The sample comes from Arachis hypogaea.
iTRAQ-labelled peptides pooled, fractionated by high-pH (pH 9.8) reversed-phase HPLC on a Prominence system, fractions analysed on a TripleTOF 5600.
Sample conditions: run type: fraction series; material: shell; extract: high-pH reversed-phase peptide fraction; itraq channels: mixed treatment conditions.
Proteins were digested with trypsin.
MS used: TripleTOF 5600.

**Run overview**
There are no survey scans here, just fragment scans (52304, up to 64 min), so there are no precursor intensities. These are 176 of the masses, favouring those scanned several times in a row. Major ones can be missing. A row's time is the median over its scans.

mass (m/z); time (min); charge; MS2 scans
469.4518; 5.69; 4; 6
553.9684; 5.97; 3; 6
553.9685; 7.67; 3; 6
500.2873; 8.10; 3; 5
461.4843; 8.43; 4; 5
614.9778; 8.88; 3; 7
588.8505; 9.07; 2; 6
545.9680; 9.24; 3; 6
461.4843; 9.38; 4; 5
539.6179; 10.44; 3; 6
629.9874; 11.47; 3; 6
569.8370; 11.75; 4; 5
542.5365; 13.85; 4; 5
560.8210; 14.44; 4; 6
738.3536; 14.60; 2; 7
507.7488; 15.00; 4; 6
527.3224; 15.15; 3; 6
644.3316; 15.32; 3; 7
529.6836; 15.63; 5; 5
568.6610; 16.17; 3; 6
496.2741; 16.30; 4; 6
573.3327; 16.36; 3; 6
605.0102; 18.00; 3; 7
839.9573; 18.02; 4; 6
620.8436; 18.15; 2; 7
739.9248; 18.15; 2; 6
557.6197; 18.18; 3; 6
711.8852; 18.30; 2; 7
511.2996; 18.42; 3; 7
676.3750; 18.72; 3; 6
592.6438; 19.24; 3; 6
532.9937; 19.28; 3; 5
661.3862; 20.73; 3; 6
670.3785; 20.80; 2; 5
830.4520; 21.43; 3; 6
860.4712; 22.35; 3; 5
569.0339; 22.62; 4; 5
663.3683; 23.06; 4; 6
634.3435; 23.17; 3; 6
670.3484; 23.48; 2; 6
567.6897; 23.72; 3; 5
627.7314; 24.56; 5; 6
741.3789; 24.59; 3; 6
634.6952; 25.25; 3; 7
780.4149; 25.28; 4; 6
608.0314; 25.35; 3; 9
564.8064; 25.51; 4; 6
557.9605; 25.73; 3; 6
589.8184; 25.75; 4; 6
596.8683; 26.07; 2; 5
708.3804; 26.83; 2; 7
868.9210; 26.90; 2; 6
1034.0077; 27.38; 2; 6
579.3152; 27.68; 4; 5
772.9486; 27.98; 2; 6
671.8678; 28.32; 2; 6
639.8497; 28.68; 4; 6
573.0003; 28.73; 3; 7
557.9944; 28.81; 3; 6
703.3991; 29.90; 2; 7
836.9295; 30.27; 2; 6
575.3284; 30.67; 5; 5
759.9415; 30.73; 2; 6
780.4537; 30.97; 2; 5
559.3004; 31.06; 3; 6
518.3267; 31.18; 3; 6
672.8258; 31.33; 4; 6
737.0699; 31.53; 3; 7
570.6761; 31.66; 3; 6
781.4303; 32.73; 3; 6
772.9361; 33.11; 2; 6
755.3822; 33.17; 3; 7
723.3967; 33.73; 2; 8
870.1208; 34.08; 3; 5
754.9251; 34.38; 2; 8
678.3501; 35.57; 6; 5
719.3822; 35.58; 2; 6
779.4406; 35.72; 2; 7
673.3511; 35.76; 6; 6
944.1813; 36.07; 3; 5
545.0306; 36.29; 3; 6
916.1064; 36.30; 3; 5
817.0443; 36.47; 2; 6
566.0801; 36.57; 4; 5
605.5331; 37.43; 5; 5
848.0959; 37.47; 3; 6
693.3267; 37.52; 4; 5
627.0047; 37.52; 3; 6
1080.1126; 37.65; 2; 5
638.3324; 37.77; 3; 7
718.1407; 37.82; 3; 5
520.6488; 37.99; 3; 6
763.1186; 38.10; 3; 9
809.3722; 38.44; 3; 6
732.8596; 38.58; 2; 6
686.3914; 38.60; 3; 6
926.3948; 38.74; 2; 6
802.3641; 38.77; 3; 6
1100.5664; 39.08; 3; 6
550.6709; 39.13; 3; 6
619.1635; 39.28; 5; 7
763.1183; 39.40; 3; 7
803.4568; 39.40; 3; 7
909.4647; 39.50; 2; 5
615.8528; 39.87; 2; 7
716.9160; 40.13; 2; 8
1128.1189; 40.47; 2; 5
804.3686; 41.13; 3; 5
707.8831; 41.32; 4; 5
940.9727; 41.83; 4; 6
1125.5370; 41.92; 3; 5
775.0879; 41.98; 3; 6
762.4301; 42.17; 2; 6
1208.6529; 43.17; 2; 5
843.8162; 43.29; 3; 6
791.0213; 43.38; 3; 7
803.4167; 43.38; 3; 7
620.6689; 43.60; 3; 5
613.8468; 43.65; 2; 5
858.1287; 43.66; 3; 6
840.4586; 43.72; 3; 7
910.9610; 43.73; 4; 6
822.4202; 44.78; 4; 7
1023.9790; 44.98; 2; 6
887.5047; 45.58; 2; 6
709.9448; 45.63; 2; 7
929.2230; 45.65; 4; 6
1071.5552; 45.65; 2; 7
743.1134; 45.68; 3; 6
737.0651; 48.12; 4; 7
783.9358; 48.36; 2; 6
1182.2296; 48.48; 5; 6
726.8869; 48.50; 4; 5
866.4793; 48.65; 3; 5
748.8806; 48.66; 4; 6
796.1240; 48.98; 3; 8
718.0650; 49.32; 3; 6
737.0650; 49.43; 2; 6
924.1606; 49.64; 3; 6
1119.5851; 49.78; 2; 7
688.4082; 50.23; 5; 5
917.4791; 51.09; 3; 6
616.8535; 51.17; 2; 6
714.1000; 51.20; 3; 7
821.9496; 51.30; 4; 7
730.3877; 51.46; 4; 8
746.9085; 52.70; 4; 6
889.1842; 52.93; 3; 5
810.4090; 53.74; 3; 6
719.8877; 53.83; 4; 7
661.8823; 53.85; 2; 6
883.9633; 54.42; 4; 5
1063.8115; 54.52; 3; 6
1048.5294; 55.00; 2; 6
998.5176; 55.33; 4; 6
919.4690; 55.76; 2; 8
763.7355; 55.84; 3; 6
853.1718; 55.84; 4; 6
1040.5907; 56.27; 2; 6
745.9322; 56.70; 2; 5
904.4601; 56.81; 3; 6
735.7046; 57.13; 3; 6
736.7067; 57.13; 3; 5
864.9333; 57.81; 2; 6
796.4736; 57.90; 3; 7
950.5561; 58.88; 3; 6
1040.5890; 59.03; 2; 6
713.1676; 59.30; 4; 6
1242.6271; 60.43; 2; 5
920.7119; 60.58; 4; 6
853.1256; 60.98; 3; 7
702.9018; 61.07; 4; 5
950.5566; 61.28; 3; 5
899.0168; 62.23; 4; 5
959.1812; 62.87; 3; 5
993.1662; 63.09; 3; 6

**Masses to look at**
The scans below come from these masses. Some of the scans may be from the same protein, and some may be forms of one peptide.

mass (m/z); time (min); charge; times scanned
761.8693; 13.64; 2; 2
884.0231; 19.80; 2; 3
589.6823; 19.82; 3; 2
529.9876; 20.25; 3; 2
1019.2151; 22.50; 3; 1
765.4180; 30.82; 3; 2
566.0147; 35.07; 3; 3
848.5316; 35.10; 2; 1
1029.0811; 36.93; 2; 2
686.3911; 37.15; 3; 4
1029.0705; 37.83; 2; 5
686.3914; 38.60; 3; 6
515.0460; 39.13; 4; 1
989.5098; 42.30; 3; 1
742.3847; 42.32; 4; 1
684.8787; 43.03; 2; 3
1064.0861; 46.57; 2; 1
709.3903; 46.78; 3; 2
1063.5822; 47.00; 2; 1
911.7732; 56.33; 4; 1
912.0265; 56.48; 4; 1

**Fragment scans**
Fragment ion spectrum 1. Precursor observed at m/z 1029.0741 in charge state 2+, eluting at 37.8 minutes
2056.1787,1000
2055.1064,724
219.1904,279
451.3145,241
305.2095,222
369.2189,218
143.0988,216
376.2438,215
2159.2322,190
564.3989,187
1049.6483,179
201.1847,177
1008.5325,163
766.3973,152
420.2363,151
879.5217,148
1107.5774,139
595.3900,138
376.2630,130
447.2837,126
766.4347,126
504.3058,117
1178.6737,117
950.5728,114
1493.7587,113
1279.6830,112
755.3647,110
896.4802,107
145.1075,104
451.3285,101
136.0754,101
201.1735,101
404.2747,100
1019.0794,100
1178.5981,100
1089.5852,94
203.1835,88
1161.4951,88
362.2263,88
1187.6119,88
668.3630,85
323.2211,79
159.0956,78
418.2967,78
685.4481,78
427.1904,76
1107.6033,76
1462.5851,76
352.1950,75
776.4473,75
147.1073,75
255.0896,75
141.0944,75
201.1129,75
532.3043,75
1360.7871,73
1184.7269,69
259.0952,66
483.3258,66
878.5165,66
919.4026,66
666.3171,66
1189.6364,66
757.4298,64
Proposed peptide: [+304.2054]-AAGFDLEVATVDLK[+304.2054] (confidence 90%)
From: Glycine cleavage system P protein (Ahy_B06g085827, A0A444YVR3)
Peaks accounted for:
- 451.3145: y1
- 564.3989: y2
- 879.5217: y5
- 950.5728: y6
- 1049.6483: y7
- 1178.6737: y8
- 376.2438: b1
- 447.2837: b2
- 504.3058: b3
- 766.3973: b5
- 1008.5325: b7
- 1107.6033: b8
- 1279.6830: b10
- 1493.7587: b12
- 1089.5852: b8-H2O
- 305.2095: whole tag

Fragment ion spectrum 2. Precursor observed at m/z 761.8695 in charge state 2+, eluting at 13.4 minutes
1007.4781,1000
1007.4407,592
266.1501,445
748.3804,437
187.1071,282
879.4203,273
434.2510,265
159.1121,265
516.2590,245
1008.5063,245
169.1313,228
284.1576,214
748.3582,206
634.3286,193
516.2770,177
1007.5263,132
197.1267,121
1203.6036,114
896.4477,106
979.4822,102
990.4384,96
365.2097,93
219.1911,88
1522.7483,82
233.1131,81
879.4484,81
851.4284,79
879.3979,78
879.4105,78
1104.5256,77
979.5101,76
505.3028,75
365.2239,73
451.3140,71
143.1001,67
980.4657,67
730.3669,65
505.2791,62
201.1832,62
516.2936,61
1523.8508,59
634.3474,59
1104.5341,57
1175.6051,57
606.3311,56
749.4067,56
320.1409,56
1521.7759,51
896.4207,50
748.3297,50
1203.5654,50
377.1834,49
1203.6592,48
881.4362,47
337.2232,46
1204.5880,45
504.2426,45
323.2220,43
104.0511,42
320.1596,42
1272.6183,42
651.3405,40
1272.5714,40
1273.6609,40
Proposed peptide: [+304.2054]-EAENMQPVSVD (confidence 99%)
From: Cysteine synthase (Ahy_B02g057294, A0A445ABL5)
Peaks accounted for:
- 233.1131: y2
- 320.1409: y3
- 516.2590: y5
- 434.2510: b1
- 634.3286: b3
- 748.3804: b4
- 879.4203: b5
- 1007.4781: b6
- 1104.5256: b7
- 1203.6036: b8
- 730.3669: b4-H2O
- 990.4384: b6-NH3
- 1272.6183: b9-H2O
- 606.3311: a3
- 979.4822: a6
- 1175.6051: a8
- 266.1501: PVS-H2O internal
- 284.1576: PVS internal
- 104.0511: imm. M

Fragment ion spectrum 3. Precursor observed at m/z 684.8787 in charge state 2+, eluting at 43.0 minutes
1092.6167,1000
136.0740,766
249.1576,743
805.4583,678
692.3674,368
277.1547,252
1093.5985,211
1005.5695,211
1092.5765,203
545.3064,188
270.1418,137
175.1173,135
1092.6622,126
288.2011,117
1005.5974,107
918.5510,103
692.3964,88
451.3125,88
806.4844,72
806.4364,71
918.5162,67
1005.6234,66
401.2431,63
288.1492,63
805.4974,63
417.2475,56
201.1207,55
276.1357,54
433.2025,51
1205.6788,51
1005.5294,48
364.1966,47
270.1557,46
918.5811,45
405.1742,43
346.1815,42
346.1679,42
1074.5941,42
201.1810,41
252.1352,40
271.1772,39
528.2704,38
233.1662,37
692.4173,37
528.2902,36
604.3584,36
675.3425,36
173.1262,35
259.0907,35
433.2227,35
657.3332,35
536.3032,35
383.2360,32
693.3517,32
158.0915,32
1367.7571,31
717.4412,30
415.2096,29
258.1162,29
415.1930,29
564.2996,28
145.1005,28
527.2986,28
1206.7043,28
Proposed peptide: YLSSILFQELR (confidence 99%)
From: Cysteine synthase (Ahy_B02g057294, A0A445ABL5)
Peaks accounted for:
- 175.1173: y1
- 288.2011: y2
- 417.2475: y3
- 545.3064: y4
- 692.3674: y5
- 805.4583: y6
- 918.5510: y7
- 1005.5695: y8
- 1092.6167: y9
- 1205.6788: y10
- 277.1547: b2
- 564.2996: b5
- 158.0915: y1-NH3
- 271.1772: y2-NH3
- 527.2986: y4-H2O
- 528.2704: y4-NH3
- 675.3425: y5-NH3
- 1074.5941: y9-H2O
- 346.1815: b3-H2O
- 433.2025: b4-H2O
- 806.4364: b7-H2O
- 249.1576: a2
- 536.3032: a5
- 276.1357: FQ internal
- 405.1742: FQE internal
- 136.0740: imm. Y

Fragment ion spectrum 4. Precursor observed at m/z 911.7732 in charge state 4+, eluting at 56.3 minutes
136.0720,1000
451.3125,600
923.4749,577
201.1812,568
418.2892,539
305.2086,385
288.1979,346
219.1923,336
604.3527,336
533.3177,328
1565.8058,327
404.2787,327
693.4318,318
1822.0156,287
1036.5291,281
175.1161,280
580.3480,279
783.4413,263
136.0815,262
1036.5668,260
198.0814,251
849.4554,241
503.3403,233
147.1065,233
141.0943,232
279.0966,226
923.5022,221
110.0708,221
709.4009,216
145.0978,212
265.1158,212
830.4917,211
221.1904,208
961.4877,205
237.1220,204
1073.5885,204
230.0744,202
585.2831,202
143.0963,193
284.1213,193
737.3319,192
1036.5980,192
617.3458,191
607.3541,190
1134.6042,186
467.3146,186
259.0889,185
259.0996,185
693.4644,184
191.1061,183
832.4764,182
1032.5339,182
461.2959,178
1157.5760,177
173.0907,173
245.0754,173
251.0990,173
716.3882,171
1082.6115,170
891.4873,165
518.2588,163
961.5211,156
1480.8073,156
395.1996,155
Proposed peptide: [+304.2054]-VVM[+15.9949]ASDLLALTVLK[+304.2054]PPGELGADIVVGSAQR (confidence 90%)
From: Glycine cleavage system P protein (Ahy_B06g085827, A0A444YVR3)
Peaks accounted for:
- 175.1161: y1
- 518.2588: y5
- 716.3882: y7
- 1565.8058: y16
- 832.4764: y22^3+
- 404.2787: b1
- 503.3403: b2
- 923.4749: b6
- 1036.5668: b7
- 305.2086: whole tag

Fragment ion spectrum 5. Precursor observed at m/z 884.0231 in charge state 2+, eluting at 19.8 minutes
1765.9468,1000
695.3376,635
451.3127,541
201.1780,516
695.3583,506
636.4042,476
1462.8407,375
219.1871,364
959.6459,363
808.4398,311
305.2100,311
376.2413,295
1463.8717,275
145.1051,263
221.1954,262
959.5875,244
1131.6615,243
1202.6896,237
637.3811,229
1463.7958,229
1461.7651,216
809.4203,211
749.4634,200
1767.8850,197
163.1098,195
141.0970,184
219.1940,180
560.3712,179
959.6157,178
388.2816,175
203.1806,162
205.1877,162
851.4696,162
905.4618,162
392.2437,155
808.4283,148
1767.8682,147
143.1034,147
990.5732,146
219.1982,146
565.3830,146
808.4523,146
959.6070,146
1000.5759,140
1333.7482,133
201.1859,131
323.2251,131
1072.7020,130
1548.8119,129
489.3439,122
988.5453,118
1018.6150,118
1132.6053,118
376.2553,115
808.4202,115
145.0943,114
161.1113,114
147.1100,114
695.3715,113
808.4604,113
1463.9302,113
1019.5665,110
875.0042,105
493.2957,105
Proposed peptide: [+304.2054]-STSDLPIIANK[+304.2054] (confidence 99%)
From: Enoyl reductase (ER) domain-containing protein (Ahy_B03g067565, A0A445A786)
Peaks accounted for:
- 451.3127: y1
- 636.4042: y3
- 959.6157: y6
- 1072.7020: y7
- 392.2437: b1
- 493.2957: b2
- 695.3583: b4
- 808.4398: b5
- 1131.6615: b8
- 1202.6896: b9
- 1000.5759: b7-H2O

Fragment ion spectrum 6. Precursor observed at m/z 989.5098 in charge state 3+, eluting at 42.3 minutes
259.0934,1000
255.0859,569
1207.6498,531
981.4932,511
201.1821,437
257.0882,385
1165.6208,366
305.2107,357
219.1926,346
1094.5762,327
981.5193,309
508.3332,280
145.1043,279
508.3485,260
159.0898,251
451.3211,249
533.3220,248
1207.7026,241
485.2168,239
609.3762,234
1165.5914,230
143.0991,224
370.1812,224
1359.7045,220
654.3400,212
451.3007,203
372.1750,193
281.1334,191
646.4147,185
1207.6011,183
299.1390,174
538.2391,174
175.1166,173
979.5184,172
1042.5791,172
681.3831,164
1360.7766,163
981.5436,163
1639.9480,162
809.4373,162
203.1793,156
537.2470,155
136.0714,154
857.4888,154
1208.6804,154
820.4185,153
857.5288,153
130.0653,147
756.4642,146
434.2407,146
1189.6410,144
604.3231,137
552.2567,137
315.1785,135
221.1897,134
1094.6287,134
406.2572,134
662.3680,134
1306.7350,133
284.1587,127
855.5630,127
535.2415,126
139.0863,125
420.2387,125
Proposed peptide: [+304.2054]-TSTSWNIAPSNWQFGQTFTGK[+304.2054] (confidence 99%)
From: Expansin (Ahy_A07g032098, A0A445C5Z0)
Peaks accounted for:
- 451.3211: y1
- 508.3332: y2
- 609.3762: y3
- 756.4642: y4
- 857.4888: y5
- 1042.5791: y7
- 1189.6410: y8
- 406.2572: b1
- 681.3831: b4
- 981.4932: b6
- 1094.5762: b7
- 1165.6208: b8
- 159.0898: imm. W
- 305.2107: whole tag

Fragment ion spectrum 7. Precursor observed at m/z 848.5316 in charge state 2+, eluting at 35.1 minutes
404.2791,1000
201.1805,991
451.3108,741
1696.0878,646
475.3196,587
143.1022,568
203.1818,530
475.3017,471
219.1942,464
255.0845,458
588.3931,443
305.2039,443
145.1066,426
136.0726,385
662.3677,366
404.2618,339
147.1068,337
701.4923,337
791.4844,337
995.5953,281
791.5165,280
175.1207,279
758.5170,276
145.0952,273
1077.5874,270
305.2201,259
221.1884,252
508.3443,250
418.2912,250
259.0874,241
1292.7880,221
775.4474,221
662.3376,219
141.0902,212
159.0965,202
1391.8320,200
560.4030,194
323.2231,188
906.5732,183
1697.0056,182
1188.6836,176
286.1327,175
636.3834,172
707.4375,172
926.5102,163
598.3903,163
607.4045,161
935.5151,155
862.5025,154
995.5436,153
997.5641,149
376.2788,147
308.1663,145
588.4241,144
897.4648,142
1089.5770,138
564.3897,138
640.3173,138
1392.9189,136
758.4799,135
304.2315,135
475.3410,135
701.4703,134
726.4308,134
Proposed peptide: [+304.2054]-VALIGFPSVGK[+304.2054] (confidence 99%)
From: Developmentally-regulated G-protein (Ahy_B09g095789, A0A444XHH6)
Peaks accounted for:
- 451.3108: y1
- 508.3443: y2
- 607.4045: y3
- 791.4844: y5
- 995.5953: y7
- 1292.7880: y10
- 404.2791: b1
- 475.3196: b2
- 588.3931: b3
- 701.4923: b4
- 758.5170: b5
- 376.2788: a1
- 560.4030: a3

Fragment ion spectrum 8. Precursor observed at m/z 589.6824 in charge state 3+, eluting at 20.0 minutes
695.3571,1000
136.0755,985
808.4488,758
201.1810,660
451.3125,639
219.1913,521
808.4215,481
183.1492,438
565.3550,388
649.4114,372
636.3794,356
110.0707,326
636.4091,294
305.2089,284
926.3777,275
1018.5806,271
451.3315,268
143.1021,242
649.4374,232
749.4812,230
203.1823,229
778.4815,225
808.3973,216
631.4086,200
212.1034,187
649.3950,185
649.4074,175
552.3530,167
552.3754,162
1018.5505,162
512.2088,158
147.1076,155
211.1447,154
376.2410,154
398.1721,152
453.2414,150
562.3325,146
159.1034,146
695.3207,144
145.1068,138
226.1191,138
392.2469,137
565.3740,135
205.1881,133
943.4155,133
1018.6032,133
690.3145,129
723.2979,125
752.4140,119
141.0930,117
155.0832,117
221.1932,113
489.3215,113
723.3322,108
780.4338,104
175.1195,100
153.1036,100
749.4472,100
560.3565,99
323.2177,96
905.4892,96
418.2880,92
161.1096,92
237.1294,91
The same neutral mass as scan 5, in a different charge state and at about the same time. Shared peaks include that scan's b1, b4, b5, y1 and y3.
Proposed peptide: [+304.2054]-STSDLPIIANK[+304.2054] (confidence 99%)
From: Enoyl reductase (ER) domain-containing protein (Ahy_B03g067565, A0A445A786)
Peaks accounted for:
- 451.3125: y1
- 565.3550: y2
- 636.4091: y3
- 749.4812: y4
- 392.2469: b1
- 695.3571: b4
- 808.4488: b5
- 905.4892: b6
- 1018.5806: b7

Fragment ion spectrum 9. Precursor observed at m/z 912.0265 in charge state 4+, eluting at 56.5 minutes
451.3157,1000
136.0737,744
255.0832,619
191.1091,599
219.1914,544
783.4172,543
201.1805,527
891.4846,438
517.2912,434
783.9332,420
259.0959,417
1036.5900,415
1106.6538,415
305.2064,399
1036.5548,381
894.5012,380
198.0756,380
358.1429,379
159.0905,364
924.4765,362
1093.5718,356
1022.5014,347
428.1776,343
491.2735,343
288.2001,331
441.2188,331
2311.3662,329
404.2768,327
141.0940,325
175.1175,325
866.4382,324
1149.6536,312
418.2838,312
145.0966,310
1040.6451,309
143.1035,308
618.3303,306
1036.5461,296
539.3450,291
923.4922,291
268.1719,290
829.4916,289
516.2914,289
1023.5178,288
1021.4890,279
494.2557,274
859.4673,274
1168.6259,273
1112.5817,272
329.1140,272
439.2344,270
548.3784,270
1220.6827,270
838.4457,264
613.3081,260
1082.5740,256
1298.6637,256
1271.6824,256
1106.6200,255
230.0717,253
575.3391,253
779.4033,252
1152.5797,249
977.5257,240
Proposed peptide: [+304.2054]-VVM[+15.9949]ASDLLALTVLK[+304.2054]PPGELGADIVVGSAQR via the M+1 peak (confidence 85%)
From: Glycine cleavage system P protein (Ahy_B06g085827, A0A444YVR3)
Peaks accounted for:
- 175.1175: y1
- 829.4916: y8
- 783.4172: y16^2+
- 2311.3662: y20
- 404.2768: b1
- 923.4922: b6
- 1036.5548: b7
- 1149.6536: b8
- 1220.6827: b9
- 1168.6259: y12-NH3

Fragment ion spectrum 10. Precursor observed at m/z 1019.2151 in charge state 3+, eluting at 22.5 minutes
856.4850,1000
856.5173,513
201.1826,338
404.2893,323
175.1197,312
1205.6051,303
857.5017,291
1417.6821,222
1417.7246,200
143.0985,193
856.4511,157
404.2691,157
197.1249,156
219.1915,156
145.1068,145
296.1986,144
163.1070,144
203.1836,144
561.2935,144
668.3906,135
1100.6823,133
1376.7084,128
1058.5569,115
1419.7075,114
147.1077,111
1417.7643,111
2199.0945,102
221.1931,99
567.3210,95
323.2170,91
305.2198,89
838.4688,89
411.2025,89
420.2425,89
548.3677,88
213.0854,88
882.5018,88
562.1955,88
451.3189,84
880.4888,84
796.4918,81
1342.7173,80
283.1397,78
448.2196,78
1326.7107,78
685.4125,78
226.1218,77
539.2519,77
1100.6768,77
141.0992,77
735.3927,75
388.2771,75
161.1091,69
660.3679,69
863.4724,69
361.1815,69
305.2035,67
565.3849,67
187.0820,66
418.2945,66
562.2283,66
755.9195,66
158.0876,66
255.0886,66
Proposed peptide: [+304.2054]-VYTK[+304.2054]PQGQQPDFSDPVVLSADR (confidence 99%)
From: Developmentally-regulated G-protein (Ahy_B09g095789, A0A444XHH6)
Peaks accounted for:
- 175.1197: y1
- 361.1815: y3
- 448.2196: y4
- 561.2935: y5
- 660.3679: y6
- 856.4850: y8
- 1058.5569: y10
- 1205.6051: y11
- 1417.6821: y13
- 668.3906: b3
- 1100.6823: b4
- 838.4688: y8-H2O
- 420.2425: y8-NH3^2+
- 283.1397: PQG internal
- 539.2519: PQGQQ internal

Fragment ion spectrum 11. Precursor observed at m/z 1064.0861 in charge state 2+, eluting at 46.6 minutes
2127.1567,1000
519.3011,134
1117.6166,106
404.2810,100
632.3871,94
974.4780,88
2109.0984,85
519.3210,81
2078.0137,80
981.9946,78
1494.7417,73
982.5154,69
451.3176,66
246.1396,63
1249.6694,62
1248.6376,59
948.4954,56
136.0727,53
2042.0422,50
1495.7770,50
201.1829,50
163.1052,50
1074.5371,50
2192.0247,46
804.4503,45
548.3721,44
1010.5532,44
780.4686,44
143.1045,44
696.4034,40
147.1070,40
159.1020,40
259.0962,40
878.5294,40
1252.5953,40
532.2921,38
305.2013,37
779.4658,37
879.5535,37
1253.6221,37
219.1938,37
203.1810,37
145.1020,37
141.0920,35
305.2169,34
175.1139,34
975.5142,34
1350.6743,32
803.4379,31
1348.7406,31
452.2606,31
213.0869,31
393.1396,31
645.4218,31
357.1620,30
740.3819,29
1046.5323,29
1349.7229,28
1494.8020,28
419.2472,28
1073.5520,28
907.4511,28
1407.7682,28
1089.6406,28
Proposed peptide: [+304.2054]-VDIFVMGIGSGGTVTGVGR via the M+1 peak (confidence 80%)
From: Cysteine synthase (Ahy_B02g057294, A0A445ABL5), if the peptide is right
Peaks accounted for:
- 803.4379: y9
- 1117.6166: y13
- 1248.6376: y14
- 1494.8020: y16
- 404.2810: b1
- 519.3011: b2
- 632.3871: b3
- 779.4658: b4
- 878.5294: b5
- 780.4686: b4 iso1

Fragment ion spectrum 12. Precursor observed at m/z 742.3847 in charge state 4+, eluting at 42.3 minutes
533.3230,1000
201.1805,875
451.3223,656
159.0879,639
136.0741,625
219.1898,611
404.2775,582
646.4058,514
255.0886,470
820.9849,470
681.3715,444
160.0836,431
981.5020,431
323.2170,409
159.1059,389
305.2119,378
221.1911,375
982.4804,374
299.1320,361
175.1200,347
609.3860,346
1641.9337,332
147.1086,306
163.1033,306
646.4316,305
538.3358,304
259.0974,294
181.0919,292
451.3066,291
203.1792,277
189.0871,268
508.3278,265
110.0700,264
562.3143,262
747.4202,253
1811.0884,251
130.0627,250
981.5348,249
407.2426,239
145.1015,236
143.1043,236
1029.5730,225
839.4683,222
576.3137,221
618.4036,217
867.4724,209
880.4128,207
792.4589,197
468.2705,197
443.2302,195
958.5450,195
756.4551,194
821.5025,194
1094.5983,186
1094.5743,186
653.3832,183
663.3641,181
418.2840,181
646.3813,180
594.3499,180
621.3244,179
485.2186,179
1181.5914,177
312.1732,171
The same neutral mass as scan 6, at another charge and at about the same time. Shared peaks include scan 6's b4, b6, b7, y1, y3 and y4.
Proposed peptide: [+304.2054]-TSTSWNIAPSNWQFGQTFTGK[+304.2054] (confidence 90%)
From: Expansin (Ahy_A07g032098, A0A445C5Z0)
Peaks accounted for:
- 451.3223: y1
- 609.3860: y3
- 756.4551: y4
- 594.3499: b3
- 681.3715: b4
- 981.5020: b6
- 1094.5743: b7
- 663.3641: b4-H2O
- 305.2119: whole tag

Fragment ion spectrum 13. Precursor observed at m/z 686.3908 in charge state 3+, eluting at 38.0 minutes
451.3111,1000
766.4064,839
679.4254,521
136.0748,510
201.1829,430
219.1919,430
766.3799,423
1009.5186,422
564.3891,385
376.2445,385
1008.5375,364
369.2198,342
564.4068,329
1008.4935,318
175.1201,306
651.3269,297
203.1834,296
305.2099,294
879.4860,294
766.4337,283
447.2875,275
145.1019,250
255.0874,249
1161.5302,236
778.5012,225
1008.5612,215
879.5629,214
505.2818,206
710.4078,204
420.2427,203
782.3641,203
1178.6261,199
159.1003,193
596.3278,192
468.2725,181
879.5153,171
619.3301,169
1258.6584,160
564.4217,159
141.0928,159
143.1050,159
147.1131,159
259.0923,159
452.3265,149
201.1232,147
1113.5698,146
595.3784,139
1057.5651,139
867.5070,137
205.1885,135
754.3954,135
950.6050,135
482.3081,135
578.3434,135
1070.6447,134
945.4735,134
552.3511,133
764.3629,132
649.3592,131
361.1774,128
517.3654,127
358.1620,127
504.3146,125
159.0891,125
The same neutral mass as scan 1, in a different charge state and at about the same time. Shared peaks include that scan's b1, b2, b3, b5, b7, y1 and y2.
Proposed peptide: [+304.2054]-AAGFDLEVATVDLK[+304.2054] (confidence 99%)
From: Glycine cleavage system P protein (Ahy_B06g085827, A0A444YVR3)
Peaks accounted for:
- 451.3111: y1
- 564.4068: y2
- 679.4254: y3
- 778.5012: y4
- 376.2445: b1
- 447.2875: b2
- 504.3146: b3
- 766.4064: b5
- 879.4860: b6
- 1008.5375: b7
- 1178.6261: b9
- 358.1620: DLE internal

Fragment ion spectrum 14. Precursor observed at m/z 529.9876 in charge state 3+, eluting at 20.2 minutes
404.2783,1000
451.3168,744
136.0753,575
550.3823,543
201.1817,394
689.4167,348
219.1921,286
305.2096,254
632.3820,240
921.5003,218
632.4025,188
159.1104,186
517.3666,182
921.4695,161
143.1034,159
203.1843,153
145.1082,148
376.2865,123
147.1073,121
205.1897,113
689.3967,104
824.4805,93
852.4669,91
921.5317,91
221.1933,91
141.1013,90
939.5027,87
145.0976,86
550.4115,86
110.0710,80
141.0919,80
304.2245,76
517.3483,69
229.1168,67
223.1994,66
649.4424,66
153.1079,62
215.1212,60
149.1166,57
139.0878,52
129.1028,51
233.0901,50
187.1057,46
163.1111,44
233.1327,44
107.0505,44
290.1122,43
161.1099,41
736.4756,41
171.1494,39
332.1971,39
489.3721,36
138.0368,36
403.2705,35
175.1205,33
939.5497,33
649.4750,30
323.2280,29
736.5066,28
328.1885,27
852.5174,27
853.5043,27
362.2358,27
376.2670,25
Proposed peptide: [+304.2054]-VIDGYSVVK[+304.2054] (confidence 99%)
From: Peptidyl-prolyl cis-trans isomerase (Ahy_A06g027576, A0A445CP77)
Peaks accounted for:
- 451.3168: y1
- 550.3823: y2
- 649.4424: y3
- 736.4756: y4
- 404.2783: b1
- 517.3666: b2
- 632.3820: b3
- 689.4167: b4
- 852.4669: b5
- 939.5027: b6
- 939.5497: y6-NH3
- 921.5003: b6-H2O
- 376.2865: a1
- 489.3721: a2
- 824.4805: a5
- 159.1104: SV-CO internal
- 187.1057: SV internal
- 229.1168: ID internal
- 136.0753: imm. Y
- 305.2096: whole tag

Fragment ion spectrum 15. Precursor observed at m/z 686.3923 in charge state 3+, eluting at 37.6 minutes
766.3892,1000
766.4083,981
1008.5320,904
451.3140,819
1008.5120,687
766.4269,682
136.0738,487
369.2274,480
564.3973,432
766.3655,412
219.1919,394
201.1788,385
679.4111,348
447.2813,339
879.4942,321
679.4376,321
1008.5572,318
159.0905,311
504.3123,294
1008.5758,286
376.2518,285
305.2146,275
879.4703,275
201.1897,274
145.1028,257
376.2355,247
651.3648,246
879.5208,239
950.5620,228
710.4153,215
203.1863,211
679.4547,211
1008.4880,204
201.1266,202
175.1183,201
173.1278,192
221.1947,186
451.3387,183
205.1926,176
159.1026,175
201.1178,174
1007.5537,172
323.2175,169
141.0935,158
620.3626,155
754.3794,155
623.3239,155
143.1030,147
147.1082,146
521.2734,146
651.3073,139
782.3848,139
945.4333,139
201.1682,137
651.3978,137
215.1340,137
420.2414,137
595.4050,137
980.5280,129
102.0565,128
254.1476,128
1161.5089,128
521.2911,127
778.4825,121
Same precursor as scan 13 and at about the same time. The peaks in common include scan 13's b2, b3, b5, b6, b7, y1, y2 and y3.
Proposed peptide: [+304.2054]-AAGFDLEVATVDLK[+304.2054] (confidence 99%)
From: Glycine cleavage system P protein (Ahy_B06g085827, A0A444YVR3)
Peaks accounted for:
- 451.3140: y1
- 564.3973: y2
- 679.4376: y3
- 778.4825: y4
- 376.2518: b1
- 447.2813: b2
- 504.3123: b3
- 651.3648: b4
- 766.4083: b5
- 879.4942: b6
- 1008.5320: b7
- 102.0565: imm. E
- 305.2146: whole tag

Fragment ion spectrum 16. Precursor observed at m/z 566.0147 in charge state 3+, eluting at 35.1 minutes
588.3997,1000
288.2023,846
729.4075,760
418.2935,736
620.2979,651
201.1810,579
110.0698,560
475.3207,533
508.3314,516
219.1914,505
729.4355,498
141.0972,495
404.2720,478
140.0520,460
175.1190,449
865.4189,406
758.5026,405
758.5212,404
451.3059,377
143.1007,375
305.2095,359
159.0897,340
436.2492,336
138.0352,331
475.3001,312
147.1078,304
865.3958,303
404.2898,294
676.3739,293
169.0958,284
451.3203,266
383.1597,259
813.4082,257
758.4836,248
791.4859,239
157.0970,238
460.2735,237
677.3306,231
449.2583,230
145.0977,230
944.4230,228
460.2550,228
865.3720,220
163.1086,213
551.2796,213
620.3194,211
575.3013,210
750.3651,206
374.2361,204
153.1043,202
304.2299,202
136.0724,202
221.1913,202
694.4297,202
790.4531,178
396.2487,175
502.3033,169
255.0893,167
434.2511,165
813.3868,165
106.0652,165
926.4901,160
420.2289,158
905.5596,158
The same neutral mass as scan 7, in a different charge state and at about the same time. The peaks in common include scan 7's b1, b2, b3, b5, y1, y2 and y5.
Proposed peptide: [+304.2054]-VALIGFPSVGK[+304.2054] (confidence 90%)
From: Developmentally-regulated G-protein (Ahy_B09g095789, A0A444XHH6)
Peaks accounted for:
- 451.3203: y1
- 508.3314: y2
- 694.4297: y4
- 791.4859: y5
- 396.2487: y5^2+
- 404.2720: b1
- 475.3207: b2
- 588.3997: b3
- 758.5026: b5
- 905.5596: b6
- 305.2095: whole tag

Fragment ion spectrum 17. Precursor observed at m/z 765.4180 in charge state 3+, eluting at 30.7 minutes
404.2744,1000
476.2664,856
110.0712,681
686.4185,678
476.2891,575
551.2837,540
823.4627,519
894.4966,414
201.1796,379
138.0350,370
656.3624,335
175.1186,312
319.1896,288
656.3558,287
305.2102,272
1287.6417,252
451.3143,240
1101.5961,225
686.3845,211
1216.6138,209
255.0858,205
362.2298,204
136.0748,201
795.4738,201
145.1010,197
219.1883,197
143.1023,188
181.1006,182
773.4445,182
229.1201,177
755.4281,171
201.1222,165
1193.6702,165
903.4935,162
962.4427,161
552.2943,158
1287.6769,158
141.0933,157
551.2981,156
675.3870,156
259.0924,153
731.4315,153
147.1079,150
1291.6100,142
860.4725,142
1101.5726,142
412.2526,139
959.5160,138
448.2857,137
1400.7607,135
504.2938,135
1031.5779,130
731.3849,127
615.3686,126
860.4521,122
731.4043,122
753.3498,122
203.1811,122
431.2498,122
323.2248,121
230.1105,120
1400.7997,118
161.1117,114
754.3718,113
Proposed peptide: [+304.2054]-VPNAHAIADAAVESEINLR (confidence 99%)
From: Glycine cleavage system P protein (Ahy_B06g085827, A0A444YVR3)
Peaks accounted for:
- 175.1186: y1
- 731.4043: y6
- 860.4521: y7
- 959.5160: y8
- 1101.5961: y10
- 551.2981: y10^2+
- 1216.6138: y11
- 1287.6417: y12
- 1400.7607: y13
- 404.2744: b1
- 615.3686: b3
- 686.4185: b4
- 823.4627: b5
- 894.4966: b6
- 504.2938: b7^2+
- 1193.6702: b9
- 795.4738: a5
- 110.0712: imm. H
- 305.2102: whole tag

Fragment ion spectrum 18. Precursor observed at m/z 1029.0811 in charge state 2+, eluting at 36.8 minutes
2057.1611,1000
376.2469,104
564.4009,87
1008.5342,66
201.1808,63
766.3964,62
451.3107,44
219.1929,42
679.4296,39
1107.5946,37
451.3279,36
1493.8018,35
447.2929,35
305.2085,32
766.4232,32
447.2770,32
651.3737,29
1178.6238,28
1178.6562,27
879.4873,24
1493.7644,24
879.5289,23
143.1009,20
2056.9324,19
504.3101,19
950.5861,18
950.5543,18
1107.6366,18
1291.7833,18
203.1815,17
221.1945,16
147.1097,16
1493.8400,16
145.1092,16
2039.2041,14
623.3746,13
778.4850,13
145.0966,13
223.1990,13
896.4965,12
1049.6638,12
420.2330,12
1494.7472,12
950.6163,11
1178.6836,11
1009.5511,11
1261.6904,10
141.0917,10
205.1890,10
Same neutral mass as scan 13, in a different charge state. Shared peaks include that scan's b5, b6, b7, b9, y1, y2, y3 and y4.
Proposed peptide: [+304.2054]-AAGFDLEVATVDLK[+304.2054] (confidence 99%)
From: Glycine cleavage system P protein (Ahy_B06g085827, A0A444YVR3)
Peaks accounted for:
- 451.3107: y1
- 564.4009: y2
- 679.4296: y3
- 778.4850: y4
- 879.5289: y5
- 950.5861: y6
- 1049.6638: y7
- 1178.6836: y8
- 1291.7833: y9
- 376.2469: b1
- 447.2929: b2
- 504.3101: b3
- 651.3737: b4
- 766.3964: b5
- 879.4873: b6
- 1008.5342: b7
- 1107.5946: b8
- 1178.6238: b9
- 1493.7644: b12
- 1261.6904: b10-H2O
- 2057.1611: prec

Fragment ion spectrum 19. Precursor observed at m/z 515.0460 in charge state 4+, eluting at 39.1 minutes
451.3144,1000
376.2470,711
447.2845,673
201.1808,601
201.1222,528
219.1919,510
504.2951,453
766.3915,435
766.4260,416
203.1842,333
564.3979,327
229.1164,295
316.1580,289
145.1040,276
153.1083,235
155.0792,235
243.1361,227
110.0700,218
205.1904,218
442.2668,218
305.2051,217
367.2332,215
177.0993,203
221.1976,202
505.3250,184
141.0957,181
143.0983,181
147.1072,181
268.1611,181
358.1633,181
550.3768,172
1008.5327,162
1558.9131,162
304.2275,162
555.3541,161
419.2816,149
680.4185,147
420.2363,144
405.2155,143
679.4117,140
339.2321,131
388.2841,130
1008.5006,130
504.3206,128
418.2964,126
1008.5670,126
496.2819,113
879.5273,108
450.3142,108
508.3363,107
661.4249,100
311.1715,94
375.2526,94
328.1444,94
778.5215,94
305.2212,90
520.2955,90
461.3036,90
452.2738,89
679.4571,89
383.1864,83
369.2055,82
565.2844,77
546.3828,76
The same neutral mass as scan 15, at another charge, but 2 min later. Recurring here: scan 15's b1, b2, b5, b7, y1 and y2.
Proposed peptide: [+304.2054]-AAGFDLEVATVDLK[+304.2054] (confidence 90%)
From: Glycine cleavage system P protein (Ahy_B06g085827, A0A444YVR3)
Peaks accounted for:
- 451.3144: y1
- 564.3979: y2
- 376.2470: b1
- 447.2845: b2
- 766.3915: b5
- 1008.5327: b7

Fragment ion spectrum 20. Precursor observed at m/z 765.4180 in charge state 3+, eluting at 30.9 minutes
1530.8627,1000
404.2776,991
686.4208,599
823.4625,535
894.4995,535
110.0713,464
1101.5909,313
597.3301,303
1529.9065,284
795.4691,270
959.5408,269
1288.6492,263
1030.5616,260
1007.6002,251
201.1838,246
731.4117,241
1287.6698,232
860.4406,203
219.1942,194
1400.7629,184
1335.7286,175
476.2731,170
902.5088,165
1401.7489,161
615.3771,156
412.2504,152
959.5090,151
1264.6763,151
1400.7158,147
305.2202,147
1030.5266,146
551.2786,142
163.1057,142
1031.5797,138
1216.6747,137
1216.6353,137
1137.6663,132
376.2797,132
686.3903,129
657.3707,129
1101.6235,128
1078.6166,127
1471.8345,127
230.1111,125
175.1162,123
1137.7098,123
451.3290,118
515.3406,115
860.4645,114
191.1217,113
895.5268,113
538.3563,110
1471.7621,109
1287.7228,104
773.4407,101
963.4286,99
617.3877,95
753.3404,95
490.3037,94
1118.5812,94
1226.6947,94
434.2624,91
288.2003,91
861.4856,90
Same precursor as scan 17 and at about the same time. Recurring here: scan 17's b6, y1, y6, y7, y8, y10, y11 and y12.
Proposed peptide: [+304.2054]-VPNAHAIADAAVESEINLR (confidence 99%)
From: Glycine cleavage system P protein (Ahy_B06g085827, A0A444YVR3)
Peaks accounted for:
- 175.1162: y1
- 288.2003: y2
- 731.4117: y6
- 860.4406: y7
- 959.5090: y8
- 1030.5616: y9
- 1101.5909: y10
- 1216.6353: y11
- 1287.6698: y12
- 1400.7158: y13
- 1471.7621: y14
- 404.2776: b1
- 615.3771: b3
- 686.4208: b4
- 823.4625: b5
- 894.4995: b6
- 1007.6002: b7
- 1078.6166: b8
- 597.3301: b9^2+
- 1264.6763: b10
- 1335.7286: b11
- 376.2797: a1
- 795.4691: a5
- 110.0713: imm. H

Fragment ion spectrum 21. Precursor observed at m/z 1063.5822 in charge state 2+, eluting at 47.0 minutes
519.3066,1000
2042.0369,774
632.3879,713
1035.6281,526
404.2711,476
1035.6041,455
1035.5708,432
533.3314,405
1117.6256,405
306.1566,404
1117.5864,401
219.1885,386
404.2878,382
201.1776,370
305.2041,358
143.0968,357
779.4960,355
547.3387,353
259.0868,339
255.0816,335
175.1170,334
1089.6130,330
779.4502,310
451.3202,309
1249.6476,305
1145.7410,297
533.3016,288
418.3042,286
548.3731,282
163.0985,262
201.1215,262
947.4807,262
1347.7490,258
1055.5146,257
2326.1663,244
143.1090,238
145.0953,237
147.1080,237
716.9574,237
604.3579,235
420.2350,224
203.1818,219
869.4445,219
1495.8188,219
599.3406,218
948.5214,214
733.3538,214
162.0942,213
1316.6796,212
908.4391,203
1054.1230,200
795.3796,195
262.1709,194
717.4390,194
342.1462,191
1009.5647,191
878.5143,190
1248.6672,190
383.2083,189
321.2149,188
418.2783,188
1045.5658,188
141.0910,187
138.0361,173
Proposed peptide: [+304.2054]-VDIFVMGIGSGGTVTGVGR (confidence 90%)
From: Cysteine synthase (Ahy_B02g057294, A0A445ABL5)
Peaks accounted for:
- 175.1170: y1
- 947.4807: y11
- 1117.5864: y13
- 404.2878: b1
- 519.3066: b2
- 632.3879: b3
- 779.4502: b4
- 878.5143: b5
- 1009.5647: b6

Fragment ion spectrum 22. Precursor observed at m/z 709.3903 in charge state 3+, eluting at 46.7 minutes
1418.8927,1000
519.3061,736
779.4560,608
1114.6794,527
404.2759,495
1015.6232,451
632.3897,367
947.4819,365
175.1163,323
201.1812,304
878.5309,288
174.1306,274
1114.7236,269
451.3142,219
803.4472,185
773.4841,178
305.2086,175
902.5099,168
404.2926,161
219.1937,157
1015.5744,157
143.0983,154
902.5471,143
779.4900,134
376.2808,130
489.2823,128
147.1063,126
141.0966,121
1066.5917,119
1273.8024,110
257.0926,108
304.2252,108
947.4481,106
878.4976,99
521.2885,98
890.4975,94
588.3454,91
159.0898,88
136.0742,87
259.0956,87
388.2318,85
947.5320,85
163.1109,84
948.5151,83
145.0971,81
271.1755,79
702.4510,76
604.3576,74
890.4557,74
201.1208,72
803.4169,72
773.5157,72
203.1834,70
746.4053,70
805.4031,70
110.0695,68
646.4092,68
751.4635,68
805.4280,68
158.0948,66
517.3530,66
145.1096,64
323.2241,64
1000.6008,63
The same neutral mass as scan 21, at another charge and at about the same time. The peaks in common include scan 21's b2, b3, b4, b5, y1 and y11.
Proposed peptide: [+304.2054]-VDIFVMGIGSGGTVTGVGR (confidence 99%)
From: Cysteine synthase (Ahy_B02g057294, A0A445ABL5)
Peaks accounted for:
- 175.1163: y1
- 388.2318: y4
- 489.2823: y5
- 588.3454: y6
- 746.4053: y8
- 803.4472: y9
- 890.4557: y10
- 947.4819: y11
- 404.2759: b1
- 519.3061: b2
- 632.3897: b3
- 779.4560: b4
- 878.5309: b5
- 1066.5917: b7
- 158.0948: y1-NH3
- 376.2808: a1
- 751.4635: a4

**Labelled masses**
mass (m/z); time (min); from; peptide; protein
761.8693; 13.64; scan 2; [+304.2054]-EAENMQPVSVD; Cysteine synthase (A0A445ABL5)
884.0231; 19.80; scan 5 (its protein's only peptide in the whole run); [+304.2054]-STSDLPIIANK[+304.2054]; Enoyl reductase (ER) domain-containing protein (A0A445A786) (rests on one peptide)
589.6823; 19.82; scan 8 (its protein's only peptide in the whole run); [+304.2054]-STSDLPIIANK[+304.2054]; Enoyl reductase (ER) domain-containing protein (A0A445A786) (rests on one peptide)
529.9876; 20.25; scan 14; [+304.2054]-VIDGYSVVK[+304.2054]; Peptidyl-prolyl cis-trans isomerase (A0A445CP77)
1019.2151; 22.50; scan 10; [+304.2054]-VYTK[+304.2054]PQGQQPDFSDPVVLSADR; Developmentally-regulated G-protein (A0A444XHH6)
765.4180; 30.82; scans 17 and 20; [+304.2054]-VPNAHAIADAAVESEINLR; Glycine cleavage system P protein (A0A444YVR3)
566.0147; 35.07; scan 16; [+304.2054]-VALIGFPSVGK[+304.2054]; Developmentally-regulated G-protein (A0A444XHH6)
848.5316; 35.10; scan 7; [+304.2054]-VALIGFPSVGK[+304.2054]; Developmentally-regulated G-protein (A0A444XHH6)
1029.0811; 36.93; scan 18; [+304.2054]-AAGFDLEVATVDLK[+304.2054]; Glycine cleavage system P protein (A0A444YVR3)
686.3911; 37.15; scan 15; [+304.2054]-AAGFDLEVATVDLK[+304.2054]; Glycine cleavage system P protein (A0A444YVR3)
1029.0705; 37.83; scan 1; [+304.2054]-AAGFDLEVATVDLK[+304.2054]; Glycine cleavage system P protein (A0A444YVR3)
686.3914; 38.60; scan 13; [+304.2054]-AAGFDLEVATVDLK[+304.2054]; Glycine cleavage system P protein (A0A444YVR3)
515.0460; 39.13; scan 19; [+304.2054]-AAGFDLEVATVDLK[+304.2054]; Glycine cleavage system P protein (A0A444YVR3)
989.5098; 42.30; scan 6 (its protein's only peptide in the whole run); [+304.2054]-TSTSWNIAPSNWQFGQTFTGK[+304.2054]; Expansin (A0A445C5Z0) (rests on one peptide)
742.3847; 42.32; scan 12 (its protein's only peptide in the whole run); [+304.2054]-TSTSWNIAPSNWQFGQTFTGK[+304.2054]; Expansin (A0A445C5Z0) (rests on one peptide)
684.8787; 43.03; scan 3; YLSSILFQELR; Cysteine synthase (A0A445ABL5)
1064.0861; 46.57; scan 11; [+304.2054]-VDIFVMGIGSGGTVTGVGR via the M+1 peak (uncertain); Cysteine synthase (A0A445ABL5), if the peptide is right
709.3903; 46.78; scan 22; [+304.2054]-VDIFVMGIGSGGTVTGVGR; Cysteine synthase (A0A445ABL5)
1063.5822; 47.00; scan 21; [+304.2054]-VDIFVMGIGSGGTVTGVGR; Cysteine synthase (A0A445ABL5)
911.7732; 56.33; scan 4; [+304.2054]-VVM[+15.9949]ASDLLALTVLK[+304.2054]PPGELGADIVVGSAQR; Glycine cleavage system P protein (A0A444YVR3)
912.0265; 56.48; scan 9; [+304.2054]-VVM[+15.9949]ASDLLALTVLK[+304.2054]PPGELGADIVVGSAQR via the M+1 peak; Glycine cleavage system P protein (A0A444YVR3)

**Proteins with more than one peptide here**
- Scans 1, 4, 9, 13, 15, 17, 18, 19 and 20: 3 peptides of Glycine cleavage system P protein (Ahy_B06g085827, A0A444YVR3). These scans cover residues 260-273, 313-342 and 465-483 of its 1041 residues.
- Scans 2, 3, 21 and 22: 3 peptides of Cysteine synthase (Ahy_B02g057294, A0A445ABL5). These scans cover residues 231-249, 360-370 and 372-382 of its 382 residues. Scan 11 may belong here too.
- Scans 7, 10 and 16: 2 peptides of Developmentally-regulated G-protein (Ahy_B09g095789, A0A444XHH6). These scans cover residues 65-75 and 292-313 of its 399 residues.